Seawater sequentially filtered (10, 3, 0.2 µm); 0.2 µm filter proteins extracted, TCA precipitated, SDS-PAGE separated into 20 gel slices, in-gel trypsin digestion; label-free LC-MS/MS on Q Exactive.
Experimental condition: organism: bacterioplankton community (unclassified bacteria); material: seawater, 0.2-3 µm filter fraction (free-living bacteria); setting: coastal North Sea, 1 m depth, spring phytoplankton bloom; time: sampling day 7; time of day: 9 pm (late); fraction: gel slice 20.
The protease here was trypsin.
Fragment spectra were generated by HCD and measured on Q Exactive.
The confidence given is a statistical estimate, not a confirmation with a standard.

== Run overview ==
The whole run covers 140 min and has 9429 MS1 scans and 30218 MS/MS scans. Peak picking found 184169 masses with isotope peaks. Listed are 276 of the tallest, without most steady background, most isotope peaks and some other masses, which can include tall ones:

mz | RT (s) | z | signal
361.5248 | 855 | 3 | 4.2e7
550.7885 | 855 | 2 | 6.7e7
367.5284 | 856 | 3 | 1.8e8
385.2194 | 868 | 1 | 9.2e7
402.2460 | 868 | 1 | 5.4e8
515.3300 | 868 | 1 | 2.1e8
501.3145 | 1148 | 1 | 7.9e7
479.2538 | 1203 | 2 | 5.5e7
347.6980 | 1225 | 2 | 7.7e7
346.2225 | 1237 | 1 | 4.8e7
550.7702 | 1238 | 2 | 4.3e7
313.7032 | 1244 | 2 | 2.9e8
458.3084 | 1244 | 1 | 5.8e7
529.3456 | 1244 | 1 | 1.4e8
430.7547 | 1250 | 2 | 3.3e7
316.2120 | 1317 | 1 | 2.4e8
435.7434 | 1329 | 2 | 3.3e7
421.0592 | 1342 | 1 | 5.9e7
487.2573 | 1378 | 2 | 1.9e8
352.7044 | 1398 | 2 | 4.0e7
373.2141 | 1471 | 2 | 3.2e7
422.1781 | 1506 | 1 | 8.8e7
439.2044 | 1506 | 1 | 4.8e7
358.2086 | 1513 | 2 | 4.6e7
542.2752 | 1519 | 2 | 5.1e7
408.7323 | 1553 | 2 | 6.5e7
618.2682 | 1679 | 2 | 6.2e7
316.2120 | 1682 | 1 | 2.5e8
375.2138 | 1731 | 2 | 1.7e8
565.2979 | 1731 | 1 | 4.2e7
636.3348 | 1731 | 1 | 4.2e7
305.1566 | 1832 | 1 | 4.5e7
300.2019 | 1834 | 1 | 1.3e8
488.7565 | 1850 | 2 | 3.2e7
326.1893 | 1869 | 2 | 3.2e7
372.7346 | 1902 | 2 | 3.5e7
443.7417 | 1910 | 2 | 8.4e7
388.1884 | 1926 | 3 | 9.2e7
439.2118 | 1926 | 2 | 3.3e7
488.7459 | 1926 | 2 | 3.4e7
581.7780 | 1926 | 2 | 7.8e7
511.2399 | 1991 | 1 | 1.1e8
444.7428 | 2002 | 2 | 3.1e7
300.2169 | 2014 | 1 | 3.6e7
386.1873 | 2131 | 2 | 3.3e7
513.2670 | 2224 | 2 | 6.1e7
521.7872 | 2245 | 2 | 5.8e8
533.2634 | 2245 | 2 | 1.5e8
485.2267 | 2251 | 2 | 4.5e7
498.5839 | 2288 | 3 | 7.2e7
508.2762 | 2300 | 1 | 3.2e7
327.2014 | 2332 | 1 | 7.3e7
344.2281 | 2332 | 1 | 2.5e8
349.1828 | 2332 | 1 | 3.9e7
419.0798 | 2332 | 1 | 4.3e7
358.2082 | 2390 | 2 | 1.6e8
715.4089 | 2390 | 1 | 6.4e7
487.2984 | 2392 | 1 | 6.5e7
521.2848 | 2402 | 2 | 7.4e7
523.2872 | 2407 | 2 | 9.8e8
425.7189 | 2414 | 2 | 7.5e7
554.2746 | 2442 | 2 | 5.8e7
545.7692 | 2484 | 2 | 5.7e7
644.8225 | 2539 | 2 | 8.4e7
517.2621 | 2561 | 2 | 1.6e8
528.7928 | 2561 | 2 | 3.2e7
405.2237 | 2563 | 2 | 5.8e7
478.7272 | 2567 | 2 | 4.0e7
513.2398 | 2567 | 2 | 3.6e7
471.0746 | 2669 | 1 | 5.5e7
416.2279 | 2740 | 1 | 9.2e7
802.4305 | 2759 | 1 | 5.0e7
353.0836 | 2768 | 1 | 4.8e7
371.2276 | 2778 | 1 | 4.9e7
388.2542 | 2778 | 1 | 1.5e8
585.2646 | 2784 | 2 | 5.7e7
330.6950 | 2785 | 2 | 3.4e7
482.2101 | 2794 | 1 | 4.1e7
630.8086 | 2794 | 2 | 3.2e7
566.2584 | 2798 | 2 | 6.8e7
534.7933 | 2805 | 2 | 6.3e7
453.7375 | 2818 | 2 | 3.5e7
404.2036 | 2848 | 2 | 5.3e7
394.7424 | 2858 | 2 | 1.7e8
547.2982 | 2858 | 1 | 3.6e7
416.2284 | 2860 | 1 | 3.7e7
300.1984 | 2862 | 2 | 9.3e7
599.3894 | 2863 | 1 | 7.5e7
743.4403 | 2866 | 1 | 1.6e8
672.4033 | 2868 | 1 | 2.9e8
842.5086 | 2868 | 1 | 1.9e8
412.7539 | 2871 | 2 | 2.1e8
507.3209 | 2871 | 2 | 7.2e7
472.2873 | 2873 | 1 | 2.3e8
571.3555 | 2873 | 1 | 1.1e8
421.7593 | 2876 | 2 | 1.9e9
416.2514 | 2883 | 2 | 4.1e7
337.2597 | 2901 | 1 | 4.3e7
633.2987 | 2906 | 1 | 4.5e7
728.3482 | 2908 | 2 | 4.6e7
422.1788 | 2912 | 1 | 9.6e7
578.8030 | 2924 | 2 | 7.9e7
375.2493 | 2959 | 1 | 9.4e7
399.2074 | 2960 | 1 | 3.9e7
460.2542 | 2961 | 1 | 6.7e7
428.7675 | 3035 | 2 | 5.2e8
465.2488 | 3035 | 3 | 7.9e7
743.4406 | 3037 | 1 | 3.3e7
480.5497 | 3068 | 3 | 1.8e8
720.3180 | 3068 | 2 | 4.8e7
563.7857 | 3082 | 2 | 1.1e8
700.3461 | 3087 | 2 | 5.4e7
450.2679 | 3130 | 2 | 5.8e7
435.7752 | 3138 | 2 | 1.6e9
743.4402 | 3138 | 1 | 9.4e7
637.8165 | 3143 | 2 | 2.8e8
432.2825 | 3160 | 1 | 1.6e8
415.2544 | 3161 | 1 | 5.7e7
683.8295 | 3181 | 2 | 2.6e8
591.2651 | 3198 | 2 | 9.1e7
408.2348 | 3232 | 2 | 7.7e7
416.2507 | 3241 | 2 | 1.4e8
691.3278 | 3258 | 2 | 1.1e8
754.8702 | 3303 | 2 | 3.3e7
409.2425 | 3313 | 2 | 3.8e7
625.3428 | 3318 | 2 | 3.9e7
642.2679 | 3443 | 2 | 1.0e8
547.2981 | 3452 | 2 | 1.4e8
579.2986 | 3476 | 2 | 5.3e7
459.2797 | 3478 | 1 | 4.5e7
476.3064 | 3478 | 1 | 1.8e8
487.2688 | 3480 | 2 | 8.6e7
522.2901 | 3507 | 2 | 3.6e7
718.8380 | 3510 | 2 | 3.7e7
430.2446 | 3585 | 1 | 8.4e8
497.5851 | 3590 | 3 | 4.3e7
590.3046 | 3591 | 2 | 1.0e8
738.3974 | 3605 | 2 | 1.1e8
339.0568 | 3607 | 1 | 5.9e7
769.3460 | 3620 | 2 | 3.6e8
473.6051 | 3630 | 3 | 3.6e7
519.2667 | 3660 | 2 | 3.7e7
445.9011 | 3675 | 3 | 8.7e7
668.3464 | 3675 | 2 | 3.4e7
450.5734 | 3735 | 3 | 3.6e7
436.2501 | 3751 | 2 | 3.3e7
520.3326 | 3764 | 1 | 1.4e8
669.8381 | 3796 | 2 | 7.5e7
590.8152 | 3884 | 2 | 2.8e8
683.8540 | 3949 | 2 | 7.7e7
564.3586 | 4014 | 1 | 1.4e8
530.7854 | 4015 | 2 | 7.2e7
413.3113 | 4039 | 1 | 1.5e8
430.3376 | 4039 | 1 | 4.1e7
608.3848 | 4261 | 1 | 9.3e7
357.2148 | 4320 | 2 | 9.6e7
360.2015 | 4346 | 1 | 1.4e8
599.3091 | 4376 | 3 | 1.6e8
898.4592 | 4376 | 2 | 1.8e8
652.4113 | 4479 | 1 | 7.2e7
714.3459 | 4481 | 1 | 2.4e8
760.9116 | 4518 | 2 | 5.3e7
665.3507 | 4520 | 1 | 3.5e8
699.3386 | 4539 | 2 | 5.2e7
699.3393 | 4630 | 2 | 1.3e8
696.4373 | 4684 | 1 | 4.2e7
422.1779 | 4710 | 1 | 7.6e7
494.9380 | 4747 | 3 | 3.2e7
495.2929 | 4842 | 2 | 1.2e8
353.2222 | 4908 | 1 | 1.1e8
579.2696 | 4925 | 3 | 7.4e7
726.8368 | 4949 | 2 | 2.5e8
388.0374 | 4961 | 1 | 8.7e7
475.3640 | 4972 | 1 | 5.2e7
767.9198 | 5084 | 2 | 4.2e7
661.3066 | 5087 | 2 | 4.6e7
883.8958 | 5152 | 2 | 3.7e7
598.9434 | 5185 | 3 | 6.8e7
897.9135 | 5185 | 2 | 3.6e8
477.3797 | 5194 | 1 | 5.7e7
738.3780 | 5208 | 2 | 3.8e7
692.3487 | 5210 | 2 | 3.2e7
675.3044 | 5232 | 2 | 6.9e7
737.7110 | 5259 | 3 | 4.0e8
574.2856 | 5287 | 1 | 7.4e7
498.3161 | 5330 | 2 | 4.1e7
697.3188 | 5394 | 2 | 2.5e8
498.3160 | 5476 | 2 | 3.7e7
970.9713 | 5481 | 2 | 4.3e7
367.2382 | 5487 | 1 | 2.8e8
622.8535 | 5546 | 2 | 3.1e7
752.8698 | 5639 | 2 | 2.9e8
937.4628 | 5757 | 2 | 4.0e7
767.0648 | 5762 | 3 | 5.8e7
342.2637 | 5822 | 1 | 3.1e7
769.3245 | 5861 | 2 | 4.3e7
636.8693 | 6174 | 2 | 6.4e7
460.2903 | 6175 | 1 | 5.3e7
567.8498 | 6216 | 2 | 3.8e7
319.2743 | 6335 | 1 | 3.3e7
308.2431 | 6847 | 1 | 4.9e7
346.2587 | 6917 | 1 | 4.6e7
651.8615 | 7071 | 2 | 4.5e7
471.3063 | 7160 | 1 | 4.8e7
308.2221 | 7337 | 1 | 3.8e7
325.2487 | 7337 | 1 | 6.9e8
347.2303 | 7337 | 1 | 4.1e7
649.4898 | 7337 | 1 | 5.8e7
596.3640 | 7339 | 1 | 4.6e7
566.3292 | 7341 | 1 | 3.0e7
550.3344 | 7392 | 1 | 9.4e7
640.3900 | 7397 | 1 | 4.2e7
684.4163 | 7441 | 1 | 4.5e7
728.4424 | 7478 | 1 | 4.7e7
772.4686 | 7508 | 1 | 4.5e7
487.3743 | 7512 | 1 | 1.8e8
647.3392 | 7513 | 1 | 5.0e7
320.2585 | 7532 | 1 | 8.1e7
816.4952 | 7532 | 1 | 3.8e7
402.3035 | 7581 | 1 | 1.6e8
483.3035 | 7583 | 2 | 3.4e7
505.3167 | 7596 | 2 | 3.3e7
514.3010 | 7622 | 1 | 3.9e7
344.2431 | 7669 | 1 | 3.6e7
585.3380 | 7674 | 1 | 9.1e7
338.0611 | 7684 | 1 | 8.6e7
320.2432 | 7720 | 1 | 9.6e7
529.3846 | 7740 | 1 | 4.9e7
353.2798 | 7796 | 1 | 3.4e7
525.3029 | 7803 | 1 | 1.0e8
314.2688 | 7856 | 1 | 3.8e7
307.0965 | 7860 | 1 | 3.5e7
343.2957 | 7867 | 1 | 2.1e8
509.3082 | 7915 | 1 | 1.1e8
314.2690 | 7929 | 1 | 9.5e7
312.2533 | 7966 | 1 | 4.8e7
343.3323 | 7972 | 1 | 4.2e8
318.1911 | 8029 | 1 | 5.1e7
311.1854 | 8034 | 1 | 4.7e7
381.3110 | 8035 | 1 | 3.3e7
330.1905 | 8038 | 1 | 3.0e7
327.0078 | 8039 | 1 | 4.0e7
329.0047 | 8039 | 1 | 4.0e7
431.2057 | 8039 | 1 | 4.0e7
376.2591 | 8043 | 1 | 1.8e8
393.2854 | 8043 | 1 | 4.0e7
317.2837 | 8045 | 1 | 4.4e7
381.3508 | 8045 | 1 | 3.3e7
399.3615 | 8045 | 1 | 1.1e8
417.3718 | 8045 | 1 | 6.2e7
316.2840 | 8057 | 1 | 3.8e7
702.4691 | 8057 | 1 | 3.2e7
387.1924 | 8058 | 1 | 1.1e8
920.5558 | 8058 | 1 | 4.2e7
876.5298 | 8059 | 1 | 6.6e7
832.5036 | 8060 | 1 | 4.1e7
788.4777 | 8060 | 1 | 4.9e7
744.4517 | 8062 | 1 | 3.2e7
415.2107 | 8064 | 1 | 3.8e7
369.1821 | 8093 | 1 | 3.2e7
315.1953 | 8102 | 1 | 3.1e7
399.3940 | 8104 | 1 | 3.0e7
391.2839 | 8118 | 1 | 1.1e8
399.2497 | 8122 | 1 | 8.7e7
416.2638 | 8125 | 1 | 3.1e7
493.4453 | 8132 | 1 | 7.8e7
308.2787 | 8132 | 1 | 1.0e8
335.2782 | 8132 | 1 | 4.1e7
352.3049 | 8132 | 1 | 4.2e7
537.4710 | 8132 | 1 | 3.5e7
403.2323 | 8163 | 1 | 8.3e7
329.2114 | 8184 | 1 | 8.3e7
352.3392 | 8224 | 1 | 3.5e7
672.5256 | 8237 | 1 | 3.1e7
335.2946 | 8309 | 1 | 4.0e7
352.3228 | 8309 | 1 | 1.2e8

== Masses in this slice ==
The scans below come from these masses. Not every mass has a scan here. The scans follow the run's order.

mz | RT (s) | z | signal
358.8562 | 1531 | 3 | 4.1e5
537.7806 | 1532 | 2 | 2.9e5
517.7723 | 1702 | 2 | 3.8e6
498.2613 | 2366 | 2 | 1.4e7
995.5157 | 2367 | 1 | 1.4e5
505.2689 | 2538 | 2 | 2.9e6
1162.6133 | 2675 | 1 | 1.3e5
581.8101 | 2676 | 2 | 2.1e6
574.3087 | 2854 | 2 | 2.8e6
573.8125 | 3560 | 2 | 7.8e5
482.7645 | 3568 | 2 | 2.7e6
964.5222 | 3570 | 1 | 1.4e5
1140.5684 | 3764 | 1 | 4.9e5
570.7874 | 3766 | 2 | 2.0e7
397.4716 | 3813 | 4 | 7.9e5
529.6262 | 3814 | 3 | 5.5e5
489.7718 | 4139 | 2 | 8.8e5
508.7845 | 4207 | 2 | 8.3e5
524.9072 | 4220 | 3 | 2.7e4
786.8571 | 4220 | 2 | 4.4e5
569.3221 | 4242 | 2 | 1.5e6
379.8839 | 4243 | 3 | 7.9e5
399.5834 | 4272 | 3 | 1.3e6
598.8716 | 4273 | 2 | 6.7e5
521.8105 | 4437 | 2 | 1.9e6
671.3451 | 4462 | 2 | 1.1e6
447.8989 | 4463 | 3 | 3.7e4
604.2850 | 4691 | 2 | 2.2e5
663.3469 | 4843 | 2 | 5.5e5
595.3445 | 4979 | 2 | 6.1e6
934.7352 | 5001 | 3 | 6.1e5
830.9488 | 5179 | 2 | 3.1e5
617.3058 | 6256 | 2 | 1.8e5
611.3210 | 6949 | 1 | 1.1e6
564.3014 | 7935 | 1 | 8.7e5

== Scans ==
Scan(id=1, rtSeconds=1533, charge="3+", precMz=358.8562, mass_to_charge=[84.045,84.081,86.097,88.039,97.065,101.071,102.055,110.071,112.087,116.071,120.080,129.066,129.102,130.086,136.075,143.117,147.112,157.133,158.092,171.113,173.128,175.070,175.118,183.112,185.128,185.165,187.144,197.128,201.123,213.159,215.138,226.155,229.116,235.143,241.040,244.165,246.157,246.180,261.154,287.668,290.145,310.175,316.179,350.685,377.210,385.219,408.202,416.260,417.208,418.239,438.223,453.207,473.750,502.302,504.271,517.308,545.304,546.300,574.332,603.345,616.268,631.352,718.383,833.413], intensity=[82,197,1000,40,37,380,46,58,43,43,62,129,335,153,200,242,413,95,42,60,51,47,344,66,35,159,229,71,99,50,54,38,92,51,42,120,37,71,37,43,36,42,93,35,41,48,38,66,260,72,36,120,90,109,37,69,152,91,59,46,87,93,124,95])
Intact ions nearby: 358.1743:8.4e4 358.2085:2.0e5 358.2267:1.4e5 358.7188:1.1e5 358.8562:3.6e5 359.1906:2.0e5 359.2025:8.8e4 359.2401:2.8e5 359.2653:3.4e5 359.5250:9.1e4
Possible sequences:
#1 GALDSGGVKDR	secure, 99%
Fragment assignments: 84.08 = K-NH3 immonium, 86.10 = L/I immonium, 88.04 = D immonium, 101.07 = a(2), 112.09 = R-NH3 immonium, 129.07 = b(2), 157.13 = internal AL-CO, 158.09 = y(1)-NH3, 175.12 = y(1), 185.13 = internal AL, 201.12 = internal LD-CO, 229.12 = internal LD, 287.67 = y(5)++, 290.15 = y(2), 316.18 = y(6)++, 408.20 = y(8)-H2O++, 417.21 = y(8)++, 418.24 = y(3), 473.75 = y(9)++, 517.31 = y(4), 574.33 = y(5), 631.35 = y(6), 718.38 = y(7), 833.41 = y(8)

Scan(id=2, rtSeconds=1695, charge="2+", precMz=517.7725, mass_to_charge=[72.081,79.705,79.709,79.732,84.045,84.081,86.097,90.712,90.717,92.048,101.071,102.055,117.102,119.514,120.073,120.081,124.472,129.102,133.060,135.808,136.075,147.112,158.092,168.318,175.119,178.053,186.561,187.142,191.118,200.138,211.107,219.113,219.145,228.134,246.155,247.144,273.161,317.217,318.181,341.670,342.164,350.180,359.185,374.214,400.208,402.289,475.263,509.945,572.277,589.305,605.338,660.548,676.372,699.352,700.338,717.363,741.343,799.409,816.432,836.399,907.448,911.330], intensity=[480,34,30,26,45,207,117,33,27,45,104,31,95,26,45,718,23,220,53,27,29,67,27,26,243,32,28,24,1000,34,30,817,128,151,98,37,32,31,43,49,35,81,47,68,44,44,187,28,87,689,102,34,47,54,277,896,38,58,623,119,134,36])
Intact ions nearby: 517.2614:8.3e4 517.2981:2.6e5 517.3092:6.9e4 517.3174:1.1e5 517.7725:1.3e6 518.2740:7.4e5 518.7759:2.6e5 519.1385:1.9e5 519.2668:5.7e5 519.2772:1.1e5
Possible sequences:
#1 AFVQNTQAR	secure, 99%
Fragment assignments: 72.08 = V immonium, 84.05 = Q-NH3 immonium, 101.07 = Q immonium, 120.08 = F immonium, 158.09 = y(1)-NH3, 175.12 = y(1), 191.12 = a(2), 200.14 = internal VQ-CO, 219.11 = b(2), 228.13 = internal VQ, 246.16 = y(2), 247.14 = internal FV, 318.18 = b(3), 350.18 = y(6)-H2O++, 359.19 = y(6)++, 374.21 = y(3), 400.21 = y(7)-NH3++, 475.26 = y(4), 572.28 = y(5)-NH3, 589.31 = y(5), 699.35 = y(6)-H2O, 700.34 = y(6)-NH3, 717.36 = y(6), 799.41 = y(7)-NH3, 816.43 = y(7)

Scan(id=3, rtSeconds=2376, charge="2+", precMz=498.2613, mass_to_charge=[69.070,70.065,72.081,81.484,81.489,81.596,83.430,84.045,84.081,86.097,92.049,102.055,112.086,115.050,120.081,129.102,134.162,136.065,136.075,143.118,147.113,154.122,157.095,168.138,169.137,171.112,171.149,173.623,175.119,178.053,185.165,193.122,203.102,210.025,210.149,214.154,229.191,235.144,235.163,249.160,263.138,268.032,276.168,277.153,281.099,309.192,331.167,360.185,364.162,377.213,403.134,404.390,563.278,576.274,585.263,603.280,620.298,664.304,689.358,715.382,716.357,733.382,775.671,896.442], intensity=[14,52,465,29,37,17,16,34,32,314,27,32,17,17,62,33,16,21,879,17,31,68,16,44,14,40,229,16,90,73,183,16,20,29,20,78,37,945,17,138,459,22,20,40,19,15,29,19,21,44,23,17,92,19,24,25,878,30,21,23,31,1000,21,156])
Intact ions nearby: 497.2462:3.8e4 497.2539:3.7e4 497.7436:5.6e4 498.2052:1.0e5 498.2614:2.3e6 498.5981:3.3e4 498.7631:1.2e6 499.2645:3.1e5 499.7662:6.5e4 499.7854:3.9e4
Possible sequences:
#1 VYLGGETTR	secure, 99%
Fragment assignments: 72.08 = V immonium, 84.05 = E-H2O immonium, 86.10 = L/I immonium, 102.06 = E immonium, 112.09 = R-NH3 immonium, 115.05 = internal GG, 136.08 = Y immonium, 143.12 = internal LG-CO, 171.11 = internal LG, 175.12 = y(1), 203.10 = internal TT, 235.14 = a(2), 249.16 = internal YL-CO, 263.14 = b(2), 276.17 = y(2), 277.15 = internal YL, 360.19 = y(3)-NH3, 377.21 = y(3), 563.28 = y(5), 620.30 = y(6), 716.36 = y(7)-NH3, 733.38 = y(7), 896.44 = y(8)

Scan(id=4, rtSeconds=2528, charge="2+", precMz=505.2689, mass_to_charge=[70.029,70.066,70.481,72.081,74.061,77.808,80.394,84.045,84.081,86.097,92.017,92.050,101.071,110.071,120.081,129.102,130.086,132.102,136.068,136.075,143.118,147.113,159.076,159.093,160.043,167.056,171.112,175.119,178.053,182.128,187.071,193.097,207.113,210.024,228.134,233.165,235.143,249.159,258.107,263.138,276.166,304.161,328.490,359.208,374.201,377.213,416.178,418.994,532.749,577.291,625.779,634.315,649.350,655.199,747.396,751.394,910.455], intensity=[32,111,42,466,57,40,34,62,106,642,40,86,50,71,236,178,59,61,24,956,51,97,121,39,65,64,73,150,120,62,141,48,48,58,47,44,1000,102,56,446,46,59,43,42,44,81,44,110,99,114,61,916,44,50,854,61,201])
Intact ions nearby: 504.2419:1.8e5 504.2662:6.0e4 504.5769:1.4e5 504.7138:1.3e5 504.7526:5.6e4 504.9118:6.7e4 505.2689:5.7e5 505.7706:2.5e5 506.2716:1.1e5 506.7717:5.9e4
Possible sequences:
#1 VYLGAETTR	probable, 85%
Fragment assignments: 72.08 = V immonium, 74.06 = T immonium, 84.05 = E-H2O immonium, 86.10 = L/I immonium, 136.08 = Y immonium, 143.12 = internal LG-CO, 171.11 = internal LG, 175.12 = y(1), 235.14 = a(2), 258.11 = internal GAE, 263.14 = b(2), 276.17 = y(2), 359.21 = y(3)-H2O, 374.20 = y(7)++, 377.21 = y(3), 577.29 = y(5), 634.32 = y(6), 747.40 = y(7), 910.46 = y(8)

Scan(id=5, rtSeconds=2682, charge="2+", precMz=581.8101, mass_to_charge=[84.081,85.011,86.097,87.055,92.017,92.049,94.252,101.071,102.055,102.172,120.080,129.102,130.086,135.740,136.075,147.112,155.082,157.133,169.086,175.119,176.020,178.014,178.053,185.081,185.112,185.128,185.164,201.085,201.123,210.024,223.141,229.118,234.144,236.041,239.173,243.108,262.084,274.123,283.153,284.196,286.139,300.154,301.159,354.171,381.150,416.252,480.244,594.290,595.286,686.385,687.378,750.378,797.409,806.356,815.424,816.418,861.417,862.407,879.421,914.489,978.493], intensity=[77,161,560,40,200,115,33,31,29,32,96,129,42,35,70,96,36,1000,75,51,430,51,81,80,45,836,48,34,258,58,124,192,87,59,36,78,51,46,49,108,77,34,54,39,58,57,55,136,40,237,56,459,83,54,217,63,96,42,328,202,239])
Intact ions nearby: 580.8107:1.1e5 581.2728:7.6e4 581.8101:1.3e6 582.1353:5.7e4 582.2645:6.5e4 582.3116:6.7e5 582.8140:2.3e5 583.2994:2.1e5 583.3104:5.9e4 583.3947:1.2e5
Possible sequences:
#1 AIVEGVNM(ox)VSK	secure, 99%
Fragment assignments: 84.08 = K-NH3 immonium, 86.10 = L/I immonium, 87.06 = N immonium, 102.06 = E immonium, 129.10 = y(1)-H2O, 130.09 = y(1)-NH3, 147.11 = y(1), 157.13 = a(2), 185.13 = b(2), 201.12 = internal VE-CO, 229.12 = internal VE, 234.14 = y(2), 262.08 = internal NM(ox), 284.20 = b(3), 286.14 = internal VEG, 416.25 = y(4)-CH4SO, 480.24 = y(4), 594.29 = y(5), 686.39 = y(7)-CH4SO, 750.38 = y(7), 815.42 = y(8)-CH4SO, 861.42 = y(8)-H2O, 879.42 = y(8), 914.49 = y(9)-CH4SO, 978.49 = y(9)

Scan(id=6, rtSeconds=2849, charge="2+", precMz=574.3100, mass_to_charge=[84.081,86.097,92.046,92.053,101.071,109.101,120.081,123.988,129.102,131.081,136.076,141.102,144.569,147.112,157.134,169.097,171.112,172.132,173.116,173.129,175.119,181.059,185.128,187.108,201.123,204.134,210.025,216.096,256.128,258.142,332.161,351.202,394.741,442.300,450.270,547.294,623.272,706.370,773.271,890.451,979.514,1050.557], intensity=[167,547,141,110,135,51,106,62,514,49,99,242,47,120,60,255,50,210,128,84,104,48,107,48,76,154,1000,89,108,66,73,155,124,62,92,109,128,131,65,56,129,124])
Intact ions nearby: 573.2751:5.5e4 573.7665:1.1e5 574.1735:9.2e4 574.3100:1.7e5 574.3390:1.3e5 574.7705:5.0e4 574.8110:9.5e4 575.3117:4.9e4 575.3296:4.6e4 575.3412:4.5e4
Possible sequences:
#1 PASQSVQVFGK	secure, 99%
Fragment assignments: 84.08 = K-NH3 immonium, 101.07 = Q immonium, 120.08 = F immonium, 129.10 = y(1)-H2O, 141.10 = a(2), 147.11 = y(1), 169.10 = b(2), 187.11 = y(2)-NH3, 204.13 = y(2), 256.13 = b(3), 351.20 = y(3), 450.27 = y(4), 979.51 = y(9), 1050.56 = y(10)

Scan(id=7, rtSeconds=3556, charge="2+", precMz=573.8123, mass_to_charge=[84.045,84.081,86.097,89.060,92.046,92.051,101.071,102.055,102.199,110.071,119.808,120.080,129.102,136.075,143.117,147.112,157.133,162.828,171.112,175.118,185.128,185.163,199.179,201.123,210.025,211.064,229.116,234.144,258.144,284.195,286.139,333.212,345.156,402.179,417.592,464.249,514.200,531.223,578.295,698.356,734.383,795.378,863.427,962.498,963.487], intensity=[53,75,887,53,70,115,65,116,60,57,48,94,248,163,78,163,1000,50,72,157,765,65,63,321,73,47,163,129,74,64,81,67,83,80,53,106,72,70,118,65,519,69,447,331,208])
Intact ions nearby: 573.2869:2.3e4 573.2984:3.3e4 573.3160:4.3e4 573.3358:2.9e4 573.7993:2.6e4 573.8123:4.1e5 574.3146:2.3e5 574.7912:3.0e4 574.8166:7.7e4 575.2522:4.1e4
Relative to scan 5, this peptide measures about 16.00 Da lighter. Recurring here: scan 5's b(2), b(3), y(1) and y(2). Moved by the same mass: scan 5's y(4) to 464.25, y(5) to 578.30, y(7) to 734.38, y(8) to 863.43, y(9) to 962.50.
Possible sequences:
#1 AIVEGVNMVSK	secure, 99%
Fragment assignments: 84.05 = E-H2O immonium, 84.08 = K-NH3 immonium, 86.10 = L/I immonium, 102.06 = E immonium, 129.10 = y(1)-H2O, 147.11 = y(1), 157.13 = a(2), 185.13 = b(2), 201.12 = internal VE-CO, 229.12 = internal VE, 234.14 = y(2), 284.20 = b(3), 286.14 = internal VEG, 333.21 = y(3), 345.16 = internal VNM, 402.18 = internal GVNM, 464.25 = y(4), 578.30 = y(5), 734.38 = y(7), 863.43 = y(8), 962.50 = y(9)

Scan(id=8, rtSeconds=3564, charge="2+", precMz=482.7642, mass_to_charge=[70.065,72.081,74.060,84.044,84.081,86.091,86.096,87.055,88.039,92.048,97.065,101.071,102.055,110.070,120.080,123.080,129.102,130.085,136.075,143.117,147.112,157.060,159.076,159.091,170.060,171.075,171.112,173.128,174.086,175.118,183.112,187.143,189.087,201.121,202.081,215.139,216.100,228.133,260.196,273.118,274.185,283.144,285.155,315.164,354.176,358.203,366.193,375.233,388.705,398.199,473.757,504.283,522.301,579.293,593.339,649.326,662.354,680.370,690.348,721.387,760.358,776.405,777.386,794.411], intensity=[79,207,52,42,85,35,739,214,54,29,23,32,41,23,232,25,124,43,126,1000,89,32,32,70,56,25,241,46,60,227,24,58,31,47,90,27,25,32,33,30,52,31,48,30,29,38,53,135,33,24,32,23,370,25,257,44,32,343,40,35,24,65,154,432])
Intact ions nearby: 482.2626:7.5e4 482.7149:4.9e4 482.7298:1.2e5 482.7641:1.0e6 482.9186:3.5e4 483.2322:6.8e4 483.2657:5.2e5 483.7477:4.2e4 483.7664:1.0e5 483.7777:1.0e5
Possible sequences:
#1 GLNSAFTVR	secure, 99%
Fragment assignments: 72.08 = V immonium, 74.06 = T immonium, 86.10 = L/I immonium, 87.06 = N immonium, 120.08 = F immonium, 143.12 = a(2), 159.08 = internal SA, 171.11 = b(2), 173.13 = internal TV-CO, 174.09 = internal NS-CO, 175.12 = y(1), 183.11 = internal TV-H2O, 201.12 = internal TV, 202.08 = internal NS, 228.13 = internal LN, 273.12 = internal NSA, 274.19 = y(2), 285.16 = b(3), 315.16 = internal LNS, 354.18 = b(4)-H2O, 358.20 = y(3)-NH3, 375.23 = y(3), 388.71 = y(7)-H2O++, 473.76 = prec-H2O++, 522.30 = y(4), 593.34 = y(5), 662.35 = y(6)-H2O, 680.37 = y(6), 776.41 = y(7)-H2O, 777.39 = y(7)-NH3, 794.41 = y(7)

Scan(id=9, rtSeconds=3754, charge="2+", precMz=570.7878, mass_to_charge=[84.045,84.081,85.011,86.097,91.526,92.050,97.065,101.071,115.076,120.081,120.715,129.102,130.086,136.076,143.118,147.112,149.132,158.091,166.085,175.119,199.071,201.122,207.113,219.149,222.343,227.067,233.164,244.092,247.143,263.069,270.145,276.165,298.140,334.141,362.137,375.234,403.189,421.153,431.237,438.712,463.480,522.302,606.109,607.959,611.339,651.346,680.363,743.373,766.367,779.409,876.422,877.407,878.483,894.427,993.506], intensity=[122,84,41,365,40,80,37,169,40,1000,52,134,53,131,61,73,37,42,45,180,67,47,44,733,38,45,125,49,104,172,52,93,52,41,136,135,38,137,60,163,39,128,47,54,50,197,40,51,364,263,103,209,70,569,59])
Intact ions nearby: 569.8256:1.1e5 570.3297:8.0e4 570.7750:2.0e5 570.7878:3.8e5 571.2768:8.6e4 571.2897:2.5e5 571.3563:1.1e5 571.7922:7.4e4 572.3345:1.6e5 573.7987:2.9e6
Possible sequences:
#1 FVQDEFVTR	secure, 99%
Fragment assignments: 84.05 = E-H2O immonium, 101.07 = Q immonium, 120.08 = F immonium, 158.09 = y(1)-NH3, 175.12 = y(1), 201.12 = internal VT, 219.15 = a(2), 244.09 = internal QD, 247.14 = b(2), 276.17 = y(2), 375.23 = y(3), 438.71 = y(7)-H2O++, 522.30 = y(4), 651.35 = y(5), 766.37 = y(6), 876.42 = y(7)-H2O, 877.41 = y(7)-NH3, 894.43 = y(7), 993.51 = y(8)

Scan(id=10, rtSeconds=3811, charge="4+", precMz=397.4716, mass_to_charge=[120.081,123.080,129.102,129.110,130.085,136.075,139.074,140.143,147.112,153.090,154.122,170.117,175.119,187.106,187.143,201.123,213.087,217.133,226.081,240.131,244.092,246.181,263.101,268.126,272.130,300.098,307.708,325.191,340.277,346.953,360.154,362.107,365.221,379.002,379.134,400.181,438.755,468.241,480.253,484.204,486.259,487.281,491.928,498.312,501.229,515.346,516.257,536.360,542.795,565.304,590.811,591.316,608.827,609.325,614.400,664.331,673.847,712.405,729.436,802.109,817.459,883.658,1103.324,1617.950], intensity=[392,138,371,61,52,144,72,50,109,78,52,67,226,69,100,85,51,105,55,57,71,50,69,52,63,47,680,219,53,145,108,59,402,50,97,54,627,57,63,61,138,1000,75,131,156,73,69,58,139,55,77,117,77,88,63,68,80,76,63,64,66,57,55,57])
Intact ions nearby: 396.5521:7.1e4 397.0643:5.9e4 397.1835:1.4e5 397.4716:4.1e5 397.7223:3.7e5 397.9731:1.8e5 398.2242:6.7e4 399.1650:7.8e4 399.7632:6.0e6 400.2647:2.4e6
Possible sequences:
#1 LKENEPFDVALRR	secure, 99%
Fragment assignments: 120.08 = F immonium, 175.12 = y(1), 226.08 = internal EN-H2O, 244.09 = internal EN, 263.10 = internal FD, 307.71 = y(5)++, 325.19 = y(8)+++, 360.15 = internal PFD, 365.22 = y(6)++, 438.76 = y(7)++, 468.24 = b(4)-NH3, 487.28 = y(8)++, 491.93 = y(12)+++, 498.31 = y(4)-NH3, 501.23 = internal KENE, 515.35 = y(4), 542.80 = y(9)-H2O++, 608.83 = y(10)++, 609.33 = y(10)++ 13C, 614.40 = y(5), 664.33 = y(11)-H2O++, 712.41 = y(6)-NH3, 729.44 = y(6)

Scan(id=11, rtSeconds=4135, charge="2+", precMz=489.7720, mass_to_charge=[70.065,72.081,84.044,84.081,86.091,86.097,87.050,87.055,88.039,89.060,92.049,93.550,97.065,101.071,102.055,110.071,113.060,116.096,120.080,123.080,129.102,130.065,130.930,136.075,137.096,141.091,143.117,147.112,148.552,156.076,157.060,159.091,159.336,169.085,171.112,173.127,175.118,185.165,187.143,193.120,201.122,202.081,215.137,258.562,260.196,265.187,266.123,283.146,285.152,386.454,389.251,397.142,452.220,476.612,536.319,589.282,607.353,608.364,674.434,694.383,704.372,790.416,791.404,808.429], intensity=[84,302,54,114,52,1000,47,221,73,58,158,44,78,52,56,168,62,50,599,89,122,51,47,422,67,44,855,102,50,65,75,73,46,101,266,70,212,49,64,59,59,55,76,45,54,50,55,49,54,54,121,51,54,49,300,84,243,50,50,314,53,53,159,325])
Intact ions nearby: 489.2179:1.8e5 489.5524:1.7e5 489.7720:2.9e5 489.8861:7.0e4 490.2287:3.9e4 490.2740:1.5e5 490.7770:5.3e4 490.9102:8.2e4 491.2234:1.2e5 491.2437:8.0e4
Possible sequences: none found

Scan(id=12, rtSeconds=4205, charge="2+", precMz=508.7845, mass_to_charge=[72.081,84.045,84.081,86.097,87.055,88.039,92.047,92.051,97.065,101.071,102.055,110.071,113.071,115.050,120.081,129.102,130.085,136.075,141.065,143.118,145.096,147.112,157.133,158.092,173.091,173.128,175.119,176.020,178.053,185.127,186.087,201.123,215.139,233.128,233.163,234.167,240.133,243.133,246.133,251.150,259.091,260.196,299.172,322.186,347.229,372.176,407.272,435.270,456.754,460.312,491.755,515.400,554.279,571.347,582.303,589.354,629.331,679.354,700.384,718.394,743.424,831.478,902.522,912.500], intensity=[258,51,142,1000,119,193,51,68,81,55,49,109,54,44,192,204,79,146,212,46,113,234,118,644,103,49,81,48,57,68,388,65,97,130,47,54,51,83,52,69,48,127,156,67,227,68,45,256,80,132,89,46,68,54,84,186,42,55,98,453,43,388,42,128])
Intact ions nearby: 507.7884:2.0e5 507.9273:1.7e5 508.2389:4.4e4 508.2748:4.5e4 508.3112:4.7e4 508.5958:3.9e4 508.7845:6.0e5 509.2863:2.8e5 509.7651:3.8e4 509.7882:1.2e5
Possible sequences:
#1 NALEEISLK	secure, 99%
Fragment assignments: 84.05 = E-H2O immonium, 84.08 = K-NH3 immonium, 86.10 = L/I immonium, 87.06 = a(1), 102.06 = E immonium, 129.10 = y(1)-H2O, 130.09 = y(1)-NH3, 147.11 = y(1), 157.13 = internal AL-CO, 158.09 = a(2), 173.13 = internal IS-CO, 185.13 = internal AL, 186.09 = b(2), 201.12 = internal IS, 215.14 = internal LE-CO, 243.13 = internal LE, 259.09 = internal EE, 260.20 = y(2), 299.17 = b(3), 347.23 = y(3), 372.18 = internal LEE, 460.31 = y(4), 571.35 = y(5)-H2O, 589.35 = y(5), 700.38 = y(6)-H2O, 718.39 = y(6), 831.48 = y(7), 902.52 = y(8)
Probable co-eluting peptide: HLALM(ox)PYVGDM(ox)LK (3+), giving 251.15 = b(2), 322.19 = b(3), 435.27 = b(4), 582.30 = b(5), 679.35 = b(6)

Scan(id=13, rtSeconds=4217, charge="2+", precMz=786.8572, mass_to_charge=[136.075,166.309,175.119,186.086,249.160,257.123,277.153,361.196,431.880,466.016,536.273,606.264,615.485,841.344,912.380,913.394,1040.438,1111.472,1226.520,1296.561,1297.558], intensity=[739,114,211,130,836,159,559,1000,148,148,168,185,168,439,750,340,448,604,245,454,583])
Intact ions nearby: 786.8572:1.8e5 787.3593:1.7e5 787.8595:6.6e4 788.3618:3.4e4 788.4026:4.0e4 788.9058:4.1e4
Possible sequences:
#1 YLANAQASYDDWR	secure, 99%
Fragment assignments: 136.08 = Y immonium, 175.12 = y(1), 186.09 = internal AN, 249.16 = a(2), 257.12 = internal ANA, 277.15 = b(2), 361.20 = y(2), 841.34 = y(6), 912.38 = y(7), 1040.44 = y(8), 1111.47 = y(9), 1296.56 = y(11), 1297.56 = y(11) 13C

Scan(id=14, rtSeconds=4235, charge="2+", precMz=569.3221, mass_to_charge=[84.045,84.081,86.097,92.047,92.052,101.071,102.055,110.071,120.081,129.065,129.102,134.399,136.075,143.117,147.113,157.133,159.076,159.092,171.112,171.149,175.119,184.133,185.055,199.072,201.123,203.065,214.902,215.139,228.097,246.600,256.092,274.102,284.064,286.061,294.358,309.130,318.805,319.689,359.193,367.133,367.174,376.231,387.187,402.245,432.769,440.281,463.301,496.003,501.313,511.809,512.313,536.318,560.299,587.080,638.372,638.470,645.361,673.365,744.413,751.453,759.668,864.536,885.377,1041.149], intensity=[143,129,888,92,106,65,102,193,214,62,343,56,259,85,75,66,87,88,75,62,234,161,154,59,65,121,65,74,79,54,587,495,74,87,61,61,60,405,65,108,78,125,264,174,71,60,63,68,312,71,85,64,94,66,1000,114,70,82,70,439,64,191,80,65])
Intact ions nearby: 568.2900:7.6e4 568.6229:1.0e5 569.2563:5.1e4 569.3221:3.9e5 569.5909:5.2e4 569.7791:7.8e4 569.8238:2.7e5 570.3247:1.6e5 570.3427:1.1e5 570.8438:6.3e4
Possible sequences:
#1 DSALIHVLNR	secure, 99%
Fragment assignments: 86.10 = L/I immonium, 110.07 = H immonium, 159.08 = internal SA, 175.12 = y(1), 185.06 = b(2)-H2O, 203.07 = b(2), 256.09 = b(3)-H2O, 274.10 = b(3), 319.69 = y(5)++, 359.19 = a(4), 376.23 = y(6)++, 387.19 = b(4), 402.25 = y(3), 432.77 = y(7)++, 463.30 = internal LIHV, 501.31 = y(4), 511.81 = y(9)++, 512.31 = y(9)++ 13C, 638.37 = y(5), 751.45 = y(6), 864.54 = y(7)

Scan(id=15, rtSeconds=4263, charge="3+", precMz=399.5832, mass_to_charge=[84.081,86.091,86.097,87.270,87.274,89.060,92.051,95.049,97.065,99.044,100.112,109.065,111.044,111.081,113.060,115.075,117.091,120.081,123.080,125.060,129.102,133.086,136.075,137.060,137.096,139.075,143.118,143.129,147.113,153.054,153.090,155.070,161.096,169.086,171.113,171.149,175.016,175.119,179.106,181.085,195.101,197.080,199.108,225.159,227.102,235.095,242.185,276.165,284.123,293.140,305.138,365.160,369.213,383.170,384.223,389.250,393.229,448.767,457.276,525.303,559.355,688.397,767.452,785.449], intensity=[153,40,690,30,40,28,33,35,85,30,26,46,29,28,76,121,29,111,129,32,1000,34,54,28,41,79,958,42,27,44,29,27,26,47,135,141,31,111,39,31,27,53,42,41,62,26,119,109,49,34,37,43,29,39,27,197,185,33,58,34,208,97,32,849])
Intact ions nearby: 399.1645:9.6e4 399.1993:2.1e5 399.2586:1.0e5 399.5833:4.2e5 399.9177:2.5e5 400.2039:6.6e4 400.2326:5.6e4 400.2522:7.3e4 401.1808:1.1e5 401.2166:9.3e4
Possible sequences:
#1 AVLKPEGLLTR	secure, 99%
Fragment assignments: 84.08 = K-NH3 immonium, 86.10 = L/I immonium, 143.12 = a(2), 171.11 = b(2), 175.12 = y(1), 199.11 = internal PE-CO, 227.10 = internal PE, 242.19 = internal LK, 276.17 = y(2), 284.12 = internal PEG, 384.22 = y(7)-H2O++, 389.25 = y(3), 393.23 = y(7)++, 448.77 = y(8)-NH3++, 457.28 = y(8)++, 559.36 = y(5), 688.40 = y(6), 785.45 = y(7)

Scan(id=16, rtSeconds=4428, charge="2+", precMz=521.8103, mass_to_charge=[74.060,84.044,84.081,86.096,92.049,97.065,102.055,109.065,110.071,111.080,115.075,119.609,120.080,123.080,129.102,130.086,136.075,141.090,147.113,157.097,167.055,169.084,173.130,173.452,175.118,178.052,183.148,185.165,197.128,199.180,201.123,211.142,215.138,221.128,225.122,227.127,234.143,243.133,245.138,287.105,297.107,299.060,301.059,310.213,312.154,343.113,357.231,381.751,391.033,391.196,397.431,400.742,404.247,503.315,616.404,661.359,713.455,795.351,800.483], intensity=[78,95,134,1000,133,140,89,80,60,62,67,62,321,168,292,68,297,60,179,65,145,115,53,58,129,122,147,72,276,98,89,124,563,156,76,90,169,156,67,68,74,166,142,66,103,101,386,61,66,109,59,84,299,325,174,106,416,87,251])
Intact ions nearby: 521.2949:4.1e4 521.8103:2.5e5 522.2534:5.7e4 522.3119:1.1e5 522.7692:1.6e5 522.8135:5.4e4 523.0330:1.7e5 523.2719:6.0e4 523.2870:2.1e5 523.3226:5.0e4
Possible sequences:
#1 ELSPLVGLSK	secure, 99%
Fragment assignments: 84.04 = E-H2O immonium, 84.08 = K-NH3 immonium, 86.10 = L/I immonium, 102.06 = a(1), 129.10 = y(1)-H2O, 130.09 = y(1)-NH3, 147.11 = y(1), 157.10 = internal VG, 183.15 = internal PL-CO, 201.12 = internal LS, 211.14 = internal PL, 215.14 = a(2), 225.12 = b(2)-H2O, 234.14 = y(2), 243.13 = b(2), 310.21 = internal PLV, 312.15 = b(3)-H2O, 357.23 = y(7)++, 400.74 = y(8)++, 404.25 = y(4), 503.32 = y(5), 616.40 = y(6), 713.46 = y(7), 800.48 = y(8)

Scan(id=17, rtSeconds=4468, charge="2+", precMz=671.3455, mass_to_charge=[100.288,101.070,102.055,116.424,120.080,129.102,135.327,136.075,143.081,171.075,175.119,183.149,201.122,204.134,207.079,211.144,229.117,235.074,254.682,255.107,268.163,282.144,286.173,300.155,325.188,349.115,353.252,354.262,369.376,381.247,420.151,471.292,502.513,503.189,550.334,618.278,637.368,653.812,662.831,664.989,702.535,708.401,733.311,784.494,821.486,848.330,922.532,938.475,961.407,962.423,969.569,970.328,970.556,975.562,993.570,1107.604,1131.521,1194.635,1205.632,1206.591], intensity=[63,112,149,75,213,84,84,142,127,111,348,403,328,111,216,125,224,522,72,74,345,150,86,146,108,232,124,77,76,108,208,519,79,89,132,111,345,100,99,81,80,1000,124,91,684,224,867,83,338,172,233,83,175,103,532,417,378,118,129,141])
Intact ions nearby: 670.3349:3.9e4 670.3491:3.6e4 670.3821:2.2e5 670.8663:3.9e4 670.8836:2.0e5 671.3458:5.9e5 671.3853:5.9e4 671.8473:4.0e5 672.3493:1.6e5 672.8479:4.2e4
Possible sequences:
#1 M(ox)SNATLASYIVR	secure, 99%
Fragment assignments: 136.08 = Y immonium, 171.08 = b(2)-CH4SO, 175.12 = y(1), 207.08 = a(2), 235.07 = b(2), 268.16 = internal ATL-H2O, 286.17 = internal ATL, 349.12 = b(3), 420.15 = b(4), 503.19 = b(5)-H2O, 550.33 = y(4), 637.37 = y(5), 662.83 = prec-NH3++, 708.40 = y(6), 821.49 = y(7), 922.53 = y(8), 975.56 = y(9)-H2O, 993.57 = y(9), 1107.60 = y(10), 1194.64 = y(11)

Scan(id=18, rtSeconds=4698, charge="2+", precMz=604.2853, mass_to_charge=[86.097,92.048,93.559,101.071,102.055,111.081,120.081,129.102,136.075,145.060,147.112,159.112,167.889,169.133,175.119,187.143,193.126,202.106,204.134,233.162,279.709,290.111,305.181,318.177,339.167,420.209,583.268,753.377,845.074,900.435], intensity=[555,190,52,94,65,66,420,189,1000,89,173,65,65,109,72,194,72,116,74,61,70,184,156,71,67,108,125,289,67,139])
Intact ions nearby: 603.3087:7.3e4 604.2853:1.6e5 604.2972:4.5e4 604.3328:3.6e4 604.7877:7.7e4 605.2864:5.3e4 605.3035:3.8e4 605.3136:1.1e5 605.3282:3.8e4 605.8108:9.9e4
Possible sequences:
#1 GSYFGLYDTGK	secure, 99%
Fragment assignments: 86.10 = L/I immonium, 120.08 = F immonium, 129.10 = y(1)-H2O, 136.08 = Y immonium, 145.06 = b(2), 147.11 = y(1), 204.13 = y(2), 290.11 = b(3)-H2O, 305.18 = y(3), 420.21 = y(4), 583.27 = y(5), 753.38 = y(7), 900.44 = y(8)

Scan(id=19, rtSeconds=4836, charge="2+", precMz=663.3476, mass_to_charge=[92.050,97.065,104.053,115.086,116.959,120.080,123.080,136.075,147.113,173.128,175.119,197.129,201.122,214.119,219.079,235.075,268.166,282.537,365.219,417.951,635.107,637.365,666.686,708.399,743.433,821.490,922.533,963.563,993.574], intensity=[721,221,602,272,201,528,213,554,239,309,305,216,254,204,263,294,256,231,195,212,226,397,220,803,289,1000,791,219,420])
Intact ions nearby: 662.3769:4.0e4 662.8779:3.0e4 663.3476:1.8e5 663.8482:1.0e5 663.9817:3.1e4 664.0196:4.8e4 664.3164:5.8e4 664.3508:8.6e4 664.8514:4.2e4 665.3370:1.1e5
Relative to scan 17, the neutral mass is about 16.00 Da lighter. Recurring here: that scan's y(1), y(5), y(6), y(7), y(8) and y(9). Shifted by that mass: that scan's b(2) to 219.08.
Possible sequences:
#1 MSNATLASYIVR	secure, 99%
Fragment assignments: 104.05 = M immonium, 136.08 = Y immonium, 175.12 = y(1), 219.08 = b(2), 637.37 = y(5), 708.40 = y(6), 821.49 = y(7), 922.53 = y(8), 993.57 = y(9)

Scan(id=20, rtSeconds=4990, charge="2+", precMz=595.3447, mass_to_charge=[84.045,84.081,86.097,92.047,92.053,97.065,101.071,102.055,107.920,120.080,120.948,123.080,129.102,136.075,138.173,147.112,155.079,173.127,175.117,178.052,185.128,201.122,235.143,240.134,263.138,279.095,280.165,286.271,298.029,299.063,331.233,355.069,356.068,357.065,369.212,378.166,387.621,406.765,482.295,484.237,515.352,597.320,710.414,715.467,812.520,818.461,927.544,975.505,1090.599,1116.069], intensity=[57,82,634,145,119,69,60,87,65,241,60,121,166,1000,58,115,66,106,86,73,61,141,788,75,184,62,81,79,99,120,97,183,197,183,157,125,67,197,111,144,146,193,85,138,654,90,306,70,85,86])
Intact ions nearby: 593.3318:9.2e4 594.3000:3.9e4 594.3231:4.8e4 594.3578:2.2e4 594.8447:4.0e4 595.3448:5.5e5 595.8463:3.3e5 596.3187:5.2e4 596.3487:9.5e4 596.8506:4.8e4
Possible sequences: unknown

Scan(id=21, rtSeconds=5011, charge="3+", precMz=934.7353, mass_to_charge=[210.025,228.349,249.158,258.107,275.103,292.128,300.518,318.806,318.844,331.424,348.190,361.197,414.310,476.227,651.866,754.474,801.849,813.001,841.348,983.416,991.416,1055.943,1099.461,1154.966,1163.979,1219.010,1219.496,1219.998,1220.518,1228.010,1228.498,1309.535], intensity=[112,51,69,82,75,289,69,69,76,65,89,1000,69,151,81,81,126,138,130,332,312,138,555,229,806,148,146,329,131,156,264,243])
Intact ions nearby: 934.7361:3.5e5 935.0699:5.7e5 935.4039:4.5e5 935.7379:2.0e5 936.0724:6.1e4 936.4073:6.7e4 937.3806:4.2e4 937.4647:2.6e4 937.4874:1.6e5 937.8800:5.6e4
Possible sequences:
#1 ALYQESEDTYYRANDAASYDDWR	probable, 90%
Fragment assignments: 258.11 = internal QE, 292.13 = internal YQ, 348.19 = b(3), 361.20 = y(2), 476.23 = y(3), 801.85 = y(13)++, 841.35 = y(6), 983.42 = y(8), 991.42 = y(16)++, 1055.94 = y(17)++, 1099.46 = y(18)++, 1154.97 = b(20)-H2O++, 1163.98 = b(20)++, 1219.01 = y(20)-H2O++, 1219.50 = y(20)-NH3++, 1220.00 = y(20)-NH3++ 13C, 1228.01 = y(20)++, 1309.54 = y(21)++

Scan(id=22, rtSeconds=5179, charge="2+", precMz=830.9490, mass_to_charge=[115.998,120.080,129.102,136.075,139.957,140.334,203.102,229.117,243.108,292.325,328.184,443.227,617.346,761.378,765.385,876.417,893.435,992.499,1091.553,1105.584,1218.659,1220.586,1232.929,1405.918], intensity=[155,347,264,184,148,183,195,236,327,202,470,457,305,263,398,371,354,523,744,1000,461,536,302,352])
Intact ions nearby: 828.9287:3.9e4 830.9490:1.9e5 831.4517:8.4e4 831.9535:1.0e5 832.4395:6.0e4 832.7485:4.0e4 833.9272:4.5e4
Possible sequences:
#1 LSNQILVQENDFIK	probable, 90%
Fragment assignments: 120.08 = F immonium, 129.10 = y(1)-H2O, 243.11 = internal NQ, 443.23 = b(4), 765.39 = y(6), 876.42 = y(7)-NH3, 893.44 = y(7), 992.50 = y(8), 1105.58 = y(9), 1218.66 = y(10)

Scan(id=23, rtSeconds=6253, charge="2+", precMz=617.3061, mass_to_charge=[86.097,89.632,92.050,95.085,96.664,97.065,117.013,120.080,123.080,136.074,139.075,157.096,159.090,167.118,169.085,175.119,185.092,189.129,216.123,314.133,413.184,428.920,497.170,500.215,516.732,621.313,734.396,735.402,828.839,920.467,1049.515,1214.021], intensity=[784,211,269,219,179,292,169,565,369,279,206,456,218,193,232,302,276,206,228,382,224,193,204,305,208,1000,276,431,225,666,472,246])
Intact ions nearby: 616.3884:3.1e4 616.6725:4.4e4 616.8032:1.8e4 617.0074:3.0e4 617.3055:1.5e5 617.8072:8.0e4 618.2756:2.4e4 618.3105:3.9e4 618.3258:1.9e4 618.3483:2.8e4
Possible sequences:
#1 SPEWLPWYR	secure, 99%
Fragment assignments: 86.10 = L/I immonium, 136.07 = Y immonium, 157.10 = a(2), 159.09 = W immonium, 175.12 = y(1), 185.09 = b(2), 314.13 = b(3), 413.18 = internal PEW, 500.22 = b(4), 621.31 = y(4), 734.40 = y(5), 920.47 = y(6), 1049.52 = y(7)

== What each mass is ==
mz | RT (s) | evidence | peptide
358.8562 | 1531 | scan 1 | GALDSGGVKDR
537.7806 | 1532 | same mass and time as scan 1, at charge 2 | GALDSGGVKDR
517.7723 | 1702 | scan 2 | AFVQNTQAR
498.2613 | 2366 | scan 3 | VYLGGETTR
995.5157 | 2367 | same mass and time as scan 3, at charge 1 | VYLGGETTR
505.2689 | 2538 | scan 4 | VYLGAETTR
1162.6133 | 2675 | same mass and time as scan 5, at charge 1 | AIVEGVNM(ox)VSK
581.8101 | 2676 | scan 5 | AIVEGVNM(ox)VSK
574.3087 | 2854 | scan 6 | PASQSVQVFGK
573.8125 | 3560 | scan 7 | AIVEGVNMVSK
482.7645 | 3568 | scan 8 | GLNSAFTVR
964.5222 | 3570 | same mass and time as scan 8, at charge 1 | GLNSAFTVR
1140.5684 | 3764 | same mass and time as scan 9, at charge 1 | FVQDEFVTR
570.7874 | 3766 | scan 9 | FVQDEFVTR
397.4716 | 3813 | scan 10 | LKENEPFDVALRR
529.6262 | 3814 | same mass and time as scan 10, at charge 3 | LKENEPFDVALRR
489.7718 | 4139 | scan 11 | unassigned
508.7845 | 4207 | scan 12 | NALEEISLK
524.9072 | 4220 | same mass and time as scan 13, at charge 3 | YLANAQASYDDWR
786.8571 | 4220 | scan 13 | YLANAQASYDDWR
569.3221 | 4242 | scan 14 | DSALIHVLNR
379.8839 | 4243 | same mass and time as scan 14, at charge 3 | DSALIHVLNR
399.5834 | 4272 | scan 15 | AVLKPEGLLTR
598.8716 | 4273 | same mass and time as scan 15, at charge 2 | AVLKPEGLLTR
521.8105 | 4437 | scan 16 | ELSPLVGLSK
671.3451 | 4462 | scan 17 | M(ox)SNATLASYIVR
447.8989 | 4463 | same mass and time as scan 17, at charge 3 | M(ox)SNATLASYIVR
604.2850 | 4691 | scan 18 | GSYFGLYDTGK
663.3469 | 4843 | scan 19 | MSNATLASYIVR
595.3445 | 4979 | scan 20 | unassigned
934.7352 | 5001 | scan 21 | ALYQESEDTYYRANDAASYDDWR
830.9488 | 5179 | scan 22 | LSNQILVQENDFIK
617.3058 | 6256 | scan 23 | SPEWLPWYR
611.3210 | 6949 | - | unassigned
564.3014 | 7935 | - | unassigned